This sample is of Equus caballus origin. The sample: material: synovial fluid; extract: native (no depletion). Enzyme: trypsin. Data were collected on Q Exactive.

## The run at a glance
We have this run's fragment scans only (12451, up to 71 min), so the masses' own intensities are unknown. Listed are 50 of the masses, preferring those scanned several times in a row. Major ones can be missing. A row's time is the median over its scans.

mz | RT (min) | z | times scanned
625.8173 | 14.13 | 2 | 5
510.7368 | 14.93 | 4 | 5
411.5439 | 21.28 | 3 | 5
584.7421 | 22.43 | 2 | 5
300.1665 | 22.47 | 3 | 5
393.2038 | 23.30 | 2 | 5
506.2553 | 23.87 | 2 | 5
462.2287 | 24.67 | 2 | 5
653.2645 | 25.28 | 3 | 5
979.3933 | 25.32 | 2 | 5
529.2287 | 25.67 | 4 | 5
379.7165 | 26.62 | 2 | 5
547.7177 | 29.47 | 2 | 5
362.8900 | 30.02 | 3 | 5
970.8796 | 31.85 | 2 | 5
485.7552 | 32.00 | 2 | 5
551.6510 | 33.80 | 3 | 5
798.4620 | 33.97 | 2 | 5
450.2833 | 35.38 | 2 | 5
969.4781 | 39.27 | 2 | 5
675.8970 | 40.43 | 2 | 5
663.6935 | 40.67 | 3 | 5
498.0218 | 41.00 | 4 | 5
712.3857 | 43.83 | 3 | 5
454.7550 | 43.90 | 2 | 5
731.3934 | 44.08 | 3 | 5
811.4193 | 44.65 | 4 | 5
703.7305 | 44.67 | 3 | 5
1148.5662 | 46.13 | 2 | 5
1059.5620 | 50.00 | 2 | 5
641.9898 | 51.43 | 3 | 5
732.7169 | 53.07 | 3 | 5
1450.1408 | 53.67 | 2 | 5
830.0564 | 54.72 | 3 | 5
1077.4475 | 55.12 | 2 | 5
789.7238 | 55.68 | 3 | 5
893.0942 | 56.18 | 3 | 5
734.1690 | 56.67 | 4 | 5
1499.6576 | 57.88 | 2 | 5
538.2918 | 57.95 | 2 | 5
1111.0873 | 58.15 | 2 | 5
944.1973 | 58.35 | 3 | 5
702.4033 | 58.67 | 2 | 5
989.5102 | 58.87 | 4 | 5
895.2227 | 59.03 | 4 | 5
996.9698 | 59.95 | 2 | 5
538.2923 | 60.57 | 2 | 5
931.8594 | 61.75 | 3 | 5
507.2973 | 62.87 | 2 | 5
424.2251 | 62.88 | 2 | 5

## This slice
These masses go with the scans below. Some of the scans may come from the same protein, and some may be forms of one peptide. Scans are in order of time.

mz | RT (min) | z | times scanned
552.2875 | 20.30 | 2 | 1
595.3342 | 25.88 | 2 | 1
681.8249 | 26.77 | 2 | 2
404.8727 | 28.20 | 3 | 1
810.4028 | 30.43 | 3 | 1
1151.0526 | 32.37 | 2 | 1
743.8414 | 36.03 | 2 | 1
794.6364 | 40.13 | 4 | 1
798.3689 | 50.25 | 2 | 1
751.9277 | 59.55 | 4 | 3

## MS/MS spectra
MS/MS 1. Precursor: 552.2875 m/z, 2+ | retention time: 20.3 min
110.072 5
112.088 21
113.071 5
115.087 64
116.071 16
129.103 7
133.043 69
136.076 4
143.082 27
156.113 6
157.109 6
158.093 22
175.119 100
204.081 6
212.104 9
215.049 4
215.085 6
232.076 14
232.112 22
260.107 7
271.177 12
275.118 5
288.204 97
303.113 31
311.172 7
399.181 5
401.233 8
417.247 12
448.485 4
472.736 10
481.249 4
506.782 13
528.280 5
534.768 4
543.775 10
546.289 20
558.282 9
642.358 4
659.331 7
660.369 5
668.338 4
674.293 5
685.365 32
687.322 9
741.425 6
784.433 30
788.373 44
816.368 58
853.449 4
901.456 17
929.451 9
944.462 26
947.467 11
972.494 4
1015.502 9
Matched peaks: 175.119 -> y_1+ | 288.204 -> y_2+ | 417.247 -> y_3+ | 546.289 -> y_4+ | 401.233 -> y_6++ | 481.249 -> y_7++ | 143.082 -> b_2+ | 303.113 -> b_3+ | 558.282 -> b_5+ | 687.322 -> b_6+ | 816.368 -> b_7+ | 929.451 -> b_8+ | 157.109 -> y_1-H2O+ | 158.093 -> y_1-NH3+ | 271.177 -> y_2-NH3+ | 528.280 -> y_4-H2O+ | 685.365 -> y_5-NH3+ | 784.433 -> y_6-NH3+ | 944.462 -> y_7-NH3+ | 472.736 -> y_7-NH3++ | 1015.502 -> y_8-NH3+ | 115.087 -> a_2+ | 275.118 -> a_3+ | 659.331 -> a_6+ | 788.373 -> a_7+ | 901.456 -> a_8+ | 543.775 -> precursor-NH3++ | 204.081 -> internal AC(cam)-CO | 232.076 -> internal AC(cam) | 232.112 -> internal C(cam)V-CO | 260.107 -> internal C(cam)V | 112.088 -> imm R-NH3 | 133.043 -> imm C(cam)
Proposed peptide: AAC(cam)VREELR
Estimated probability: 0.99
Other candidates: none found

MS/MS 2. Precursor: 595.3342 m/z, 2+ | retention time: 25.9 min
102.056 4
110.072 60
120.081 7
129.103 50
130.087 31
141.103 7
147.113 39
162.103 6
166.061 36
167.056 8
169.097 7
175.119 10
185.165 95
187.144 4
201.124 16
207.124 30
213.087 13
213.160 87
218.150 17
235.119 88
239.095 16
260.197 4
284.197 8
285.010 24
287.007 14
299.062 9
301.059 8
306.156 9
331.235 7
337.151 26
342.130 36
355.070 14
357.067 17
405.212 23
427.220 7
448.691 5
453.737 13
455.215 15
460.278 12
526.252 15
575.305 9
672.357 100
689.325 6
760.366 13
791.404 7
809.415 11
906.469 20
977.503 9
Matched peaks: 147.113 -> y_1+ | 218.150 -> y_2+ | 331.235 -> y_3+ | 460.278 -> y_4+ | 575.305 -> y_5+ | 672.357 -> y_6+ | 809.415 -> y_7+ | 405.212 -> y_7++ | 906.469 -> y_8+ | 453.737 -> y_8++ | 977.503 -> y_9+ | 213.160 -> b_2+ | 284.197 -> b_3+ | 129.103 -> y_1-H2O+ | 130.087 -> y_1-NH3+ | 201.124 -> y_2-NH3+ | 791.404 -> y_7-H2O+ | 185.165 -> a_2+ | 141.103 -> internal AP-CO | 169.097 -> internal AP | 207.124 -> internal PH-CO | 213.087 -> internal PD | 235.119 -> internal PH | 306.156 -> internal APH | 342.130 -> internal PDE | 455.215 -> internal PDEL | 526.252 -> internal PDELA | 689.325 -> internal PHPDEL | 102.056 -> imm E | 110.072 -> imm H
Proposed peptide: VLAPHPDELAK
Estimated probability: 0.99
Other candidates: none found

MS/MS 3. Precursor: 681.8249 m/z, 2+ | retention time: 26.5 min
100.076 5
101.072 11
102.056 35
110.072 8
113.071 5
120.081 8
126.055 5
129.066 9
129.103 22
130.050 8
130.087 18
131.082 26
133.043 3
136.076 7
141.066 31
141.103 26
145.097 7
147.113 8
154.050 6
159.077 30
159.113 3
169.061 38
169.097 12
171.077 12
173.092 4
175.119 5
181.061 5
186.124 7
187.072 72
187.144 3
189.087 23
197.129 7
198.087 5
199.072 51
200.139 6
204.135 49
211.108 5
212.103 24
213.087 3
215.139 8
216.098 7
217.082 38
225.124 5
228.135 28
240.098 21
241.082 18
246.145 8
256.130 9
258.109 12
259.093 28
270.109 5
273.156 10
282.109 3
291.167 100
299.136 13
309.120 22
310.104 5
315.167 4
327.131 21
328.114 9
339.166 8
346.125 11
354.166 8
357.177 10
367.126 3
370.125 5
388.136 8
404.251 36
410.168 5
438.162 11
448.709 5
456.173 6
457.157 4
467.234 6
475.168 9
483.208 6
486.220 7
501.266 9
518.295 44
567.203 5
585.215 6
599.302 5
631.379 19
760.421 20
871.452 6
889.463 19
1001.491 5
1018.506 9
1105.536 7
Matched peaks: -
Proposed peptide: unassigned

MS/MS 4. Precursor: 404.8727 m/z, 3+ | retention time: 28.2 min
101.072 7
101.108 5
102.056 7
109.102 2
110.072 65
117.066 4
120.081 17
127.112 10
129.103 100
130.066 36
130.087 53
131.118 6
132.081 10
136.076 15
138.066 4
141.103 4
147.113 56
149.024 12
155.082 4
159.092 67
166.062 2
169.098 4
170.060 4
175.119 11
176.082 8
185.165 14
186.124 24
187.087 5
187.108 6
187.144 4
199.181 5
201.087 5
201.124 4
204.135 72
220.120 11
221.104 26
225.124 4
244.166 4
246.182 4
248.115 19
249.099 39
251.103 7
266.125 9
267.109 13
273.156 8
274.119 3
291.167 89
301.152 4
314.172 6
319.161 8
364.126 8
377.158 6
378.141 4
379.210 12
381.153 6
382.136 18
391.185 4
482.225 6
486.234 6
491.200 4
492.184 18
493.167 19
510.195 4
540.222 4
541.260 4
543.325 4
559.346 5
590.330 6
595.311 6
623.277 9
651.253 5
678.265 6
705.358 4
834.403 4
Matched peaks: 147.113 -> y_1+ | 204.135 -> y_2+ | 291.167 -> y_3+ | 590.330 -> y_5+ | 705.358 -> y_6+ | 834.403 -> y_7+ | 486.234 -> y_8++ | 379.210 -> b_3+ | 623.277 -> b_5+ | 129.103 -> y_1-H2O+ | 130.087 -> y_1-NH3+ | 186.124 -> y_2-H2O+ | 187.108 -> y_2-NH3+ | 273.156 -> y_3-H2O+ | 541.260 -> y_9-H2O++ | 225.124 -> b_2-NH3+ | 201.124 -> internal LS | 266.125 -> internal QH | 267.109 -> internal HQ(deam) | 382.136 -> internal HQ(deam)D | 510.195 -> internal QHQ(deam)D | 101.072 -> imm Q | 101.108 -> imm K | 110.072 -> imm H | 159.092 -> imm W
Proposed peptide: IQHQ(deam)DWLSGK
Estimated probability: 0.99
Other candidates: none found

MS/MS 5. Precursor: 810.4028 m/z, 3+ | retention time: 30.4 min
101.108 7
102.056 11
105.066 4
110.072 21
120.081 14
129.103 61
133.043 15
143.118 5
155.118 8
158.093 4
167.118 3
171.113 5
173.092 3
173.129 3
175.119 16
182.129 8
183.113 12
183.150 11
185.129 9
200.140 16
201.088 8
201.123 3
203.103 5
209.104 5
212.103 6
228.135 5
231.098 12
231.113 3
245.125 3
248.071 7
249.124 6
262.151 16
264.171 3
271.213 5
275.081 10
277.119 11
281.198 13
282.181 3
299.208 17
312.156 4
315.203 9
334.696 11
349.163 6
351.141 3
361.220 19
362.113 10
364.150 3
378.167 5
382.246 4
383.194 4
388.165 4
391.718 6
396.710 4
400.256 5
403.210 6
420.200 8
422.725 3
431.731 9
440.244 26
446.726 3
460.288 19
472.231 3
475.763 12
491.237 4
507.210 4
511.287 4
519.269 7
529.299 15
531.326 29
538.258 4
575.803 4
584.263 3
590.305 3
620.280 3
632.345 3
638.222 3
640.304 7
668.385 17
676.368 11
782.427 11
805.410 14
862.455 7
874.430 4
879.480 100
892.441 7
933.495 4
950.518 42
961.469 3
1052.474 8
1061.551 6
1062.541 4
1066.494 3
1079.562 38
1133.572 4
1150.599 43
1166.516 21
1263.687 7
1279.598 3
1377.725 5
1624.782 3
Matched peaks: 175.119 -> y_1+ | 262.151 -> y_2+ | 361.220 -> y_3+ | 460.288 -> y_4+ | 531.326 -> y_5+ | 668.385 -> y_6+ | 334.696 -> y_6++ | 782.427 -> y_7+ | 391.718 -> y_7++ | 879.480 -> y_8+ | 440.244 -> y_8++ | 950.518 -> y_9+ | 475.763 -> y_9++ | 1079.562 -> y_10+ | 1150.599 -> y_11+ | 575.803 -> y_11++ | 1263.687 -> y_12+ | 632.345 -> y_12++ | 1377.725 -> y_13+ | 1624.782 -> y_15+ | 200.140 -> b_2+ | 299.208 -> b_3+ | 400.256 -> b_4+ | 529.299 -> b_5+ | 676.368 -> b_6+ | 805.410 -> b_7+ | 403.210 -> b_7++ | 892.441 -> b_8+ | 446.726 -> b_8++ | 1052.474 -> b_9+ | 1166.516 -> b_10+ | 1279.598 -> b_11+ | 640.304 -> b_11++ | 158.093 -> y_1-NH3+ | 245.125 -> y_2-NH3+ | 862.455 -> y_8-NH3+ | 431.731 -> y_8-NH3++ | 933.495 -> y_9-NH3+ | 1061.551 -> y_10-H2O+ | 1062.541 -> y_10-NH3+ | 1133.572 -> y_11-NH3+ | 182.129 -> b_2-H2O+ | 183.113 -> b_2-NH3+ | 281.198 -> b_3-H2O+ | 282.181 -> b_3-NH3+ | 382.246 -> b_4-H2O+ | 511.287 -> b_5-H2O+ | 874.430 -> b_8-H2O+ | 101.108 -> a_1+ | 271.213 -> a_3+ | 143.118 -> internal AV-CO | 171.113 -> internal AV | 173.092 -> internal AE-CO | 173.129 -> internal VT-CO | 185.129 -> internal LA | 201.088 -> internal AE | 201.123 -> internal VT | 203.103 -> internal TE-CO | 209.104 -> internal HA | 212.103 -> internal PN | 228.135 -> internal NL | 231.098 -> internal TE | 248.071 -> internal SC(cam) | 249.124 -> internal EF-CO | 275.081 -> internal C(cam)N | 277.119 -> internal EF | 349.163 -> internal PNH | 362.113 -> internal SC(cam)N | 364.150 -> internal FES | 378.167 -> internal TEF | 388.165 -> internal C(cam)NL | 420.200 -> internal APNH | 507.210 -> internal TEFE | 519.269 -> internal PNHAV | 102.056 -> imm E | 110.072 -> imm H | 120.081 -> imm F | 133.043 -> imm C(cam)
Proposed peptide: KAVTEFESC(cam)NLAEAPNHAVVSR
Estimated probability: 0.99
Other candidates: none found

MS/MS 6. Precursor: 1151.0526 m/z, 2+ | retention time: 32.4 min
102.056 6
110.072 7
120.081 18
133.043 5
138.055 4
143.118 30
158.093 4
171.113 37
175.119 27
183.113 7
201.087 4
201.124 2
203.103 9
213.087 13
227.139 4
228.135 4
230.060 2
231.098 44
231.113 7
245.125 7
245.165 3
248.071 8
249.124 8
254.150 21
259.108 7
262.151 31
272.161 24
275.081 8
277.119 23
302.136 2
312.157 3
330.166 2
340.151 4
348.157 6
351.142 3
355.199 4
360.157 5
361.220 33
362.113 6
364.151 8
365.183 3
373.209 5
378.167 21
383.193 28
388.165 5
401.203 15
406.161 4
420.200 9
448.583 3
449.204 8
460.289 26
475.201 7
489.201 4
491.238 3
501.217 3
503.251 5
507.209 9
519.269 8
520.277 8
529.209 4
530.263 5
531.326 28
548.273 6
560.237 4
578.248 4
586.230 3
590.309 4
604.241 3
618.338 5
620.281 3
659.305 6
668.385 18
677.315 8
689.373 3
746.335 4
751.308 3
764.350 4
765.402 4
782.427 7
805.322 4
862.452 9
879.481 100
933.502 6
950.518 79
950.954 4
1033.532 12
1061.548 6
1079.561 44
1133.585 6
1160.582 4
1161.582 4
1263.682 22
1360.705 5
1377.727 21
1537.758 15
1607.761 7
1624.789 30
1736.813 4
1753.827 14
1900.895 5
Against scan 5, the neutral mass is about 128.10 Da lighter. The peaks in common include scan 5's y_6+, y_7+, y_8+, y_9+, y_10+, y_12+, y_13+ and y_15+. Shifted by that mass: scan 5's b_3+ to 171.113 (b_2+ here), b_4+ to 272.161 (b_3+ here), b_5+ to 401.203 (b_4+ here), b_6+ to 548.273 (b_5+ here), b_7+ to 677.315 (b_6+ here).
Matched peaks: 175.119 -> y_1+ | 262.151 -> y_2+ | 361.220 -> y_3+ | 460.289 -> y_4+ | 531.326 -> y_5+ | 668.385 -> y_6+ | 782.427 -> y_7+ | 879.481 -> y_8+ | 950.518 -> y_9+ | 1079.561 -> y_10+ | 1263.682 -> y_12+ | 1377.727 -> y_13+ | 689.373 -> y_13++ | 1537.758 -> y_14+ | 1624.789 -> y_15+ | 1753.827 -> y_16+ | 1900.895 -> y_17+ | 950.954 -> y_17++ | 171.113 -> b_2+ | 272.161 -> b_3+ | 401.203 -> b_4+ | 548.273 -> b_5+ | 677.315 -> b_6+ | 764.350 -> b_7+ | 158.093 -> y_1-NH3+ | 245.125 -> y_2-NH3+ | 765.402 -> y_7-NH3+ | 862.452 -> y_8-NH3+ | 1061.548 -> y_10-H2O+ | 1360.705 -> y_13-NH3+ | 1607.761 -> y_15-NH3+ | 1736.813 -> y_16-NH3+ | 254.150 -> b_3-H2O+ | 383.193 -> b_4-H2O+ | 530.263 -> b_5-H2O+ | 659.305 -> b_6-H2O+ | 746.335 -> b_7-H2O+ | 143.118 -> a_2+ | 373.209 -> a_4+ | 520.277 -> a_5+ | 183.113 -> internal VT-H2O | 201.087 -> internal AE | 201.124 -> internal VT | 203.103 -> internal TE-CO | 213.087 -> internal TE-H2O | 228.135 -> internal NL | 230.060 -> internal SC(cam)-H2O | 231.098 -> internal TE | 248.071 -> internal SC(cam) | 249.124 -> internal EF-CO | 259.108 -> internal EF-H2O | 275.081 -> internal C(cam)N | 277.119 -> internal EF | 312.157 -> internal VTE-H2O | 330.166 -> internal VTE | 360.157 -> internal TEF-H2O | 362.113 -> internal SC(cam)N | 364.151 -> internal FES | 378.167 -> internal TEF | 388.165 -> internal C(cam)NL | 406.161 -> internal EFE | 420.200 -> internal APNH | 475.201 -> internal SC(cam)NL | 507.209 -> internal TEFE | 519.269 -> internal PNHAV | 618.338 -> internal PNHAVV | 102.056 -> imm E | 110.072 -> imm H | 120.081 -> imm F | 133.043 -> imm C(cam)
Proposed peptide: AVTEFESC(cam)NLAEAPNHAVVSR
Estimated probability: 0.99
Other candidates: none found

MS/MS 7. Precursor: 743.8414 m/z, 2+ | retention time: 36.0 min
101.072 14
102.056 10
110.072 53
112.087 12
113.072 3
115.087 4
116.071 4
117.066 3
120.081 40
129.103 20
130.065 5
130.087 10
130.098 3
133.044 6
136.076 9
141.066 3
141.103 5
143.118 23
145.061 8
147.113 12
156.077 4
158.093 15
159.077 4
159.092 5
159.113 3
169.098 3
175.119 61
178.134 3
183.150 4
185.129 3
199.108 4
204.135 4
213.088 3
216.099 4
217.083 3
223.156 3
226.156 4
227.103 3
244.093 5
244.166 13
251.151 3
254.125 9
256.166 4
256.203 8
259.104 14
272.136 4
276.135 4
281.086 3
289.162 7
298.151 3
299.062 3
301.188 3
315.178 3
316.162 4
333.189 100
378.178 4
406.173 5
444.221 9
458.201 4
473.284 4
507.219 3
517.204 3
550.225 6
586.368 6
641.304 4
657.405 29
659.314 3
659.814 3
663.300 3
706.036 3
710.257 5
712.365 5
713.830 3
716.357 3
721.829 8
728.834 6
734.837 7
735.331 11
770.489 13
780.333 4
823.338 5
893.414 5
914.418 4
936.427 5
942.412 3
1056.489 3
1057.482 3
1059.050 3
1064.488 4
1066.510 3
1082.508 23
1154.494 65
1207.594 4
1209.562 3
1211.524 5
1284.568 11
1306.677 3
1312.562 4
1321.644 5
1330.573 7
Matched peaks: 175.119 -> y_1+ | 333.189 -> y_3+ | 145.061 -> b_2+ | 259.104 -> b_3+ | 406.173 -> b_4+ | 1154.494 -> b_10+ | 1211.524 -> b_11+ | 1312.562 -> b_12+ | 158.093 -> y_1-NH3+ | 315.178 -> y_3-H2O+ | 316.162 -> y_3-NH3+ | 550.225 -> y_5-NH3+ | 710.257 -> y_6-NH3+ | 823.338 -> y_7-NH3+ | 936.427 -> y_8-NH3+ | 1064.488 -> y_9-NH3+ | 663.300 -> y_11-NH3++ | 517.204 -> b_5-NH3+ | 117.066 -> a_2+ | 378.178 -> a_4+ | 1284.568 -> a_12+ | 734.837 -> precursor-H2O++ | 735.331 -> precursor-NH3++ | 141.066 -> internal GT-H2O | 159.077 -> internal GT | 276.135 -> internal FQ | 101.072 -> imm Q | 112.087 -> imm R-NH3 | 120.081 -> imm F | 133.044 -> imm C(cam)
Proposed peptide: SGNFQLLC(cam)PDGTR with a sodium ion in place of a proton (+21.982 Da) (unlocalised)
Estimated probability: 0.90
Other candidates: none found

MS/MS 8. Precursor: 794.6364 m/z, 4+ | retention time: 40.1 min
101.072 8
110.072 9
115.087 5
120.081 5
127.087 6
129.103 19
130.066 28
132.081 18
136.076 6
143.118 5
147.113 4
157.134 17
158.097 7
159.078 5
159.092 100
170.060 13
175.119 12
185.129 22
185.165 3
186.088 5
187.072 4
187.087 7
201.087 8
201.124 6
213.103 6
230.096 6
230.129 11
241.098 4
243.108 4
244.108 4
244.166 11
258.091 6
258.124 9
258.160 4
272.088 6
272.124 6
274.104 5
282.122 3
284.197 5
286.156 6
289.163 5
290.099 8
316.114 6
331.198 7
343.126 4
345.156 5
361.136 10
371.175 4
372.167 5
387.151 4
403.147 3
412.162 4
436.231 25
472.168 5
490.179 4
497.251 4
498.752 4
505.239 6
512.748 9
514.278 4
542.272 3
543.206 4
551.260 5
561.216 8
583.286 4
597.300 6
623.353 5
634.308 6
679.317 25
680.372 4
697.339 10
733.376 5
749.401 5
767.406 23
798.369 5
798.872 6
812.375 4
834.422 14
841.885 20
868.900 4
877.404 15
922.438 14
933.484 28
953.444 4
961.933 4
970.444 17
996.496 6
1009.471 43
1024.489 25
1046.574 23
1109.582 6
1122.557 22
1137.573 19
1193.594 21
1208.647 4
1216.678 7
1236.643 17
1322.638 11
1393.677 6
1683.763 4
Matched peaks: 175.119 -> y_1+ | 289.163 -> y_2+ | 436.231 -> y_3+ | 551.260 -> y_4+ | 679.317 -> y_5+ | 922.438 -> y_7+ | 1009.471 -> y_8+ | 505.239 -> y_8++ | 1122.557 -> y_9+ | 1193.594 -> y_10+ | 597.300 -> y_10++ | 1322.638 -> y_11+ | 1393.677 -> y_12+ | 697.339 -> y_12++ | 798.369 -> y_14++ | 841.885 -> y_15++ | 877.404 -> y_16++ | 970.444 -> y_17++ | 185.129 -> b_2+ | 284.197 -> b_3+ | 623.353 -> b_6+ | 680.372 -> b_7+ | 767.406 -> b_8+ | 1024.489 -> b_10+ | 512.748 -> b_10++ | 1137.573 -> b_11+ | 1236.643 -> b_12+ | 834.422 -> b_16++ | 961.933 -> y_17-NH3++ | 749.401 -> b_8-H2O+ | 157.134 -> a_2+ | 996.496 -> a_10+ | 1109.582 -> a_11+ | 1208.647 -> a_12+ | 159.078 -> internal AS | 187.072 -> internal DA | 201.087 -> internal AE | 201.124 -> internal VT | 230.096 -> internal PC(cam)-CO | 230.129 -> internal WA-CO | 258.091 -> internal PC(cam) | 258.124 -> internal WA | 258.160 -> internal VW-CO | 272.088 -> internal SSD-H2O | 272.124 -> internal AEA | 274.104 -> internal SDA | 282.122 -> internal HGS | 286.156 -> internal VW | 290.099 -> internal SSD | 316.114 -> internal DAE | 345.156 -> internal WAS | 361.136 -> internal ASSD | 371.175 -> internal PC(cam)L | 387.151 -> internal DAEA | 403.147 -> internal SDAE | 101.072 -> imm Q | 110.072 -> imm H | 120.081 -> imm F | 159.092 -> imm W | 798.872 -> y_14++ iso1
Proposed peptide: LAVTTHGSPC(cam)LVWASSDAEALSKDQDFNR
Estimated probability: 0.99
Other candidates: none found

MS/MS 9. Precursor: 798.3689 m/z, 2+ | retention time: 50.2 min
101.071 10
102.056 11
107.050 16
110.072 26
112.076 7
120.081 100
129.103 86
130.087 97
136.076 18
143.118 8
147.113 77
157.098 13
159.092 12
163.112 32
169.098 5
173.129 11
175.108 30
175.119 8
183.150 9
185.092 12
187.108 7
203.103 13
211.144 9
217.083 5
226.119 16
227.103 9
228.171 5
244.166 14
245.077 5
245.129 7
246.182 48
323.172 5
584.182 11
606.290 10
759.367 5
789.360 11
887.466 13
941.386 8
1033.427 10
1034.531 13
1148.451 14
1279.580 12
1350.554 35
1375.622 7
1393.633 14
Matched peaks: 147.113 -> y_1+ | 246.182 -> y_2+ | 1393.633 -> y_11+ | 203.103 -> b_2+ | 584.182 -> b_5+ | 941.386 -> b_8+ | 1350.554 -> b_11+ | 129.103 -> y_1-H2O+ | 130.087 -> y_1-NH3+ | 228.171 -> y_2-H2O+ | 1375.622 -> y_11-H2O+ | 185.092 -> b_2-H2O+ | 175.108 -> a_2+ | 789.360 -> precursor-H2O++ | 183.150 -> internal PL-CO | 211.144 -> internal PL | 217.083 -> internal ED-CO | 245.077 -> internal ED | 245.129 -> internal FP | 102.056 -> imm E | 120.081 -> imm F
Proposed peptide: TTDEDFPLFFDVK, carrying a sodium ion in place of a proton (+21.982 Da) at an undetermined site
Estimated probability: 0.40
Other candidates: none found

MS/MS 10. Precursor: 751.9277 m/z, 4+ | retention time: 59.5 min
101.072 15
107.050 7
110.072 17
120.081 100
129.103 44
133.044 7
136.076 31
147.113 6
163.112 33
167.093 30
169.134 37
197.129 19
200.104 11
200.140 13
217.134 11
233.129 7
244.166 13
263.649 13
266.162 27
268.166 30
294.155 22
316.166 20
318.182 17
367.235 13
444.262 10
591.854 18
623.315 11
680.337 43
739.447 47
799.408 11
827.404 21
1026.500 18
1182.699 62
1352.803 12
Matched peaks: 739.447 -> y_7+ | 1182.699 -> y_11+ | 591.854 -> y_11++ | 1352.803 -> y_13+ | 294.155 -> b_2+ | 623.315 -> b_5+ | 680.337 -> b_6+ | 827.404 -> b_7+ | 1026.500 -> b_9+ | 167.093 -> a_1+ | 266.162 -> a_2+ | 799.408 -> a_7+ | 169.134 -> internal PV-CO | 197.129 -> internal PV | 200.104 -> internal AQ | 200.140 -> internal AK | 268.166 -> internal PVA | 316.166 -> internal PFA | 318.182 -> internal AVF | 367.235 -> internal PVAV | 444.262 -> internal PFAK | 101.072 -> imm Q | 110.072 -> imm H | 120.081 -> imm F
Proposed peptide: H(cam)VSLEGFAQPVAVFLGIPFAKPPLGSLR
Estimated probability: 0.20
Other candidates: (cam)-HVSLEGFAQPVAVFLGIPFAKPPLGSLR (0.20)
These differ only in where the modification sits.

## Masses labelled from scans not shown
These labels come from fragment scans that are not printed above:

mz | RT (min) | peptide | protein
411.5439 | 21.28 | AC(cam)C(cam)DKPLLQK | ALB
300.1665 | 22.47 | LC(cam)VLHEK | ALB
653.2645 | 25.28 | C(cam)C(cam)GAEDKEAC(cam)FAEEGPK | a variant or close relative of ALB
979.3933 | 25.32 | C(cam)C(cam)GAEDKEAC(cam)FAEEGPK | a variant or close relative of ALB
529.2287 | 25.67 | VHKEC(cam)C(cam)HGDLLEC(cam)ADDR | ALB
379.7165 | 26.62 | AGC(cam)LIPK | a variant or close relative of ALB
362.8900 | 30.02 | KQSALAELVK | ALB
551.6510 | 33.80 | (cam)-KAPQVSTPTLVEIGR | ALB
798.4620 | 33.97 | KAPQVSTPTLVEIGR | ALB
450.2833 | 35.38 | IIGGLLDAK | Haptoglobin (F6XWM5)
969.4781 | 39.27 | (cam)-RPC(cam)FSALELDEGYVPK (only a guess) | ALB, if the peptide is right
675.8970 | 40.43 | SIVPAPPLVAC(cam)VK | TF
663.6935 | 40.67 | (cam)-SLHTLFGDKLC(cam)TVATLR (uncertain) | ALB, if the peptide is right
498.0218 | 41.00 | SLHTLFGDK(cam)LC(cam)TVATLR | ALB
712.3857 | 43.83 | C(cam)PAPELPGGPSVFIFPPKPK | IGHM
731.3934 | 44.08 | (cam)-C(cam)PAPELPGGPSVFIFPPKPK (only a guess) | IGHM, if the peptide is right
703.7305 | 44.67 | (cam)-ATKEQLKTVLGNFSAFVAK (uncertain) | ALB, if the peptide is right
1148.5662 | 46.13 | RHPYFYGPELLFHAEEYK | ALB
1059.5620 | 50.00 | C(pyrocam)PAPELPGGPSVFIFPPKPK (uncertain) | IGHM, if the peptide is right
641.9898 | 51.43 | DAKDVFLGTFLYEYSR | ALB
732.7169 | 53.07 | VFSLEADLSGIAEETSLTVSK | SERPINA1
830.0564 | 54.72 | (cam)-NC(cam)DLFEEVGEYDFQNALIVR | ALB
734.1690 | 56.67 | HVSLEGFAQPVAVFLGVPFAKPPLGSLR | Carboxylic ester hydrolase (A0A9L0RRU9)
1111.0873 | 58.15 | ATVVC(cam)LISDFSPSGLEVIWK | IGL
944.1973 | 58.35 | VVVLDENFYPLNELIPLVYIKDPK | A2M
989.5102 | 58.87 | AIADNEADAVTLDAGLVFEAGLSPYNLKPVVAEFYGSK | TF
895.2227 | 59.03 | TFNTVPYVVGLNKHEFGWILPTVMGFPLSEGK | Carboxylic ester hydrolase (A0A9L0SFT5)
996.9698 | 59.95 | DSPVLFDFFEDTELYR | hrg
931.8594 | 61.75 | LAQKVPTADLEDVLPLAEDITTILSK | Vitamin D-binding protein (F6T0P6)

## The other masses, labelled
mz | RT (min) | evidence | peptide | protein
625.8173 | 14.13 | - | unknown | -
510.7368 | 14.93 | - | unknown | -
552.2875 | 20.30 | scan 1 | AAC(cam)VREELR | Transferrin (O97973)
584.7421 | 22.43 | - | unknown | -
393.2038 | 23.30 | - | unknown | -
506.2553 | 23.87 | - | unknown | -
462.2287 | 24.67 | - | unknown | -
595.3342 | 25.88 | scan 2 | VLAPHPDELAK | IGHM
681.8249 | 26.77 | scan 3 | unknown | -
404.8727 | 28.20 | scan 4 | IQHQ(deam)DWLSGK | IGHM
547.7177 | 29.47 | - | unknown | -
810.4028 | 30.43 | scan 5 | KAVTEFESC(cam)NLAEAPNHAVVSR | Transferrin (O97973)
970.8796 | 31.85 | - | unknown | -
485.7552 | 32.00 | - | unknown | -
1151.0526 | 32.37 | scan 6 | AVTEFESC(cam)NLAEAPNHAVVSR | Transferrin (O97973)
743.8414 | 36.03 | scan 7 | SGNFQLLC(cam)PDGTR, carrying a sodium ion in place of a proton (+21.982 Da) at an undetermined site | Transferrin (O97973)
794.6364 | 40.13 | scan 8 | LAVTTHGSPC(cam)LVWASSDAEALSKDQDFNR | Prothrombin (F7BFJ1)
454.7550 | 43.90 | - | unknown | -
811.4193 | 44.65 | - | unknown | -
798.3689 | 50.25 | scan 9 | TTDEDFPLFFDVK with a sodium ion in place of a proton (+21.982 Da); the site is not settled (only a guess) | Prothrombin (F7BFJ1), if the peptide is right
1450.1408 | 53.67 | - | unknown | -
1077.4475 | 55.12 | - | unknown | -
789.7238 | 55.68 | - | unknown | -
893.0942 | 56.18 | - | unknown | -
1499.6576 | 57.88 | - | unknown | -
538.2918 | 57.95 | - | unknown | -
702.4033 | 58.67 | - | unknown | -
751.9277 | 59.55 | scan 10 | H(cam)VSLEGFAQPVAVFLGIPFAKPPLGSLR (only a guess) | Carboxylic ester hydrolase (A0A9L0SFT5), if the peptide is right
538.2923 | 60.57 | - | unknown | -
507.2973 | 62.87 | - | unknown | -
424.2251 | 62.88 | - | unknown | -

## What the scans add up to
- Scans 1, 5, 6 and 7: 4 peptides of Transferrin (O97973). These scans cover residues 12-46 and 50-58 of its 61 residues.
- Scans 2 and 4: 2 peptides of Immunoglobulin heavy constant mu (IGHM, H9GZQ9). These scans cover residues 315-324 and 357-367 of its 525 residues.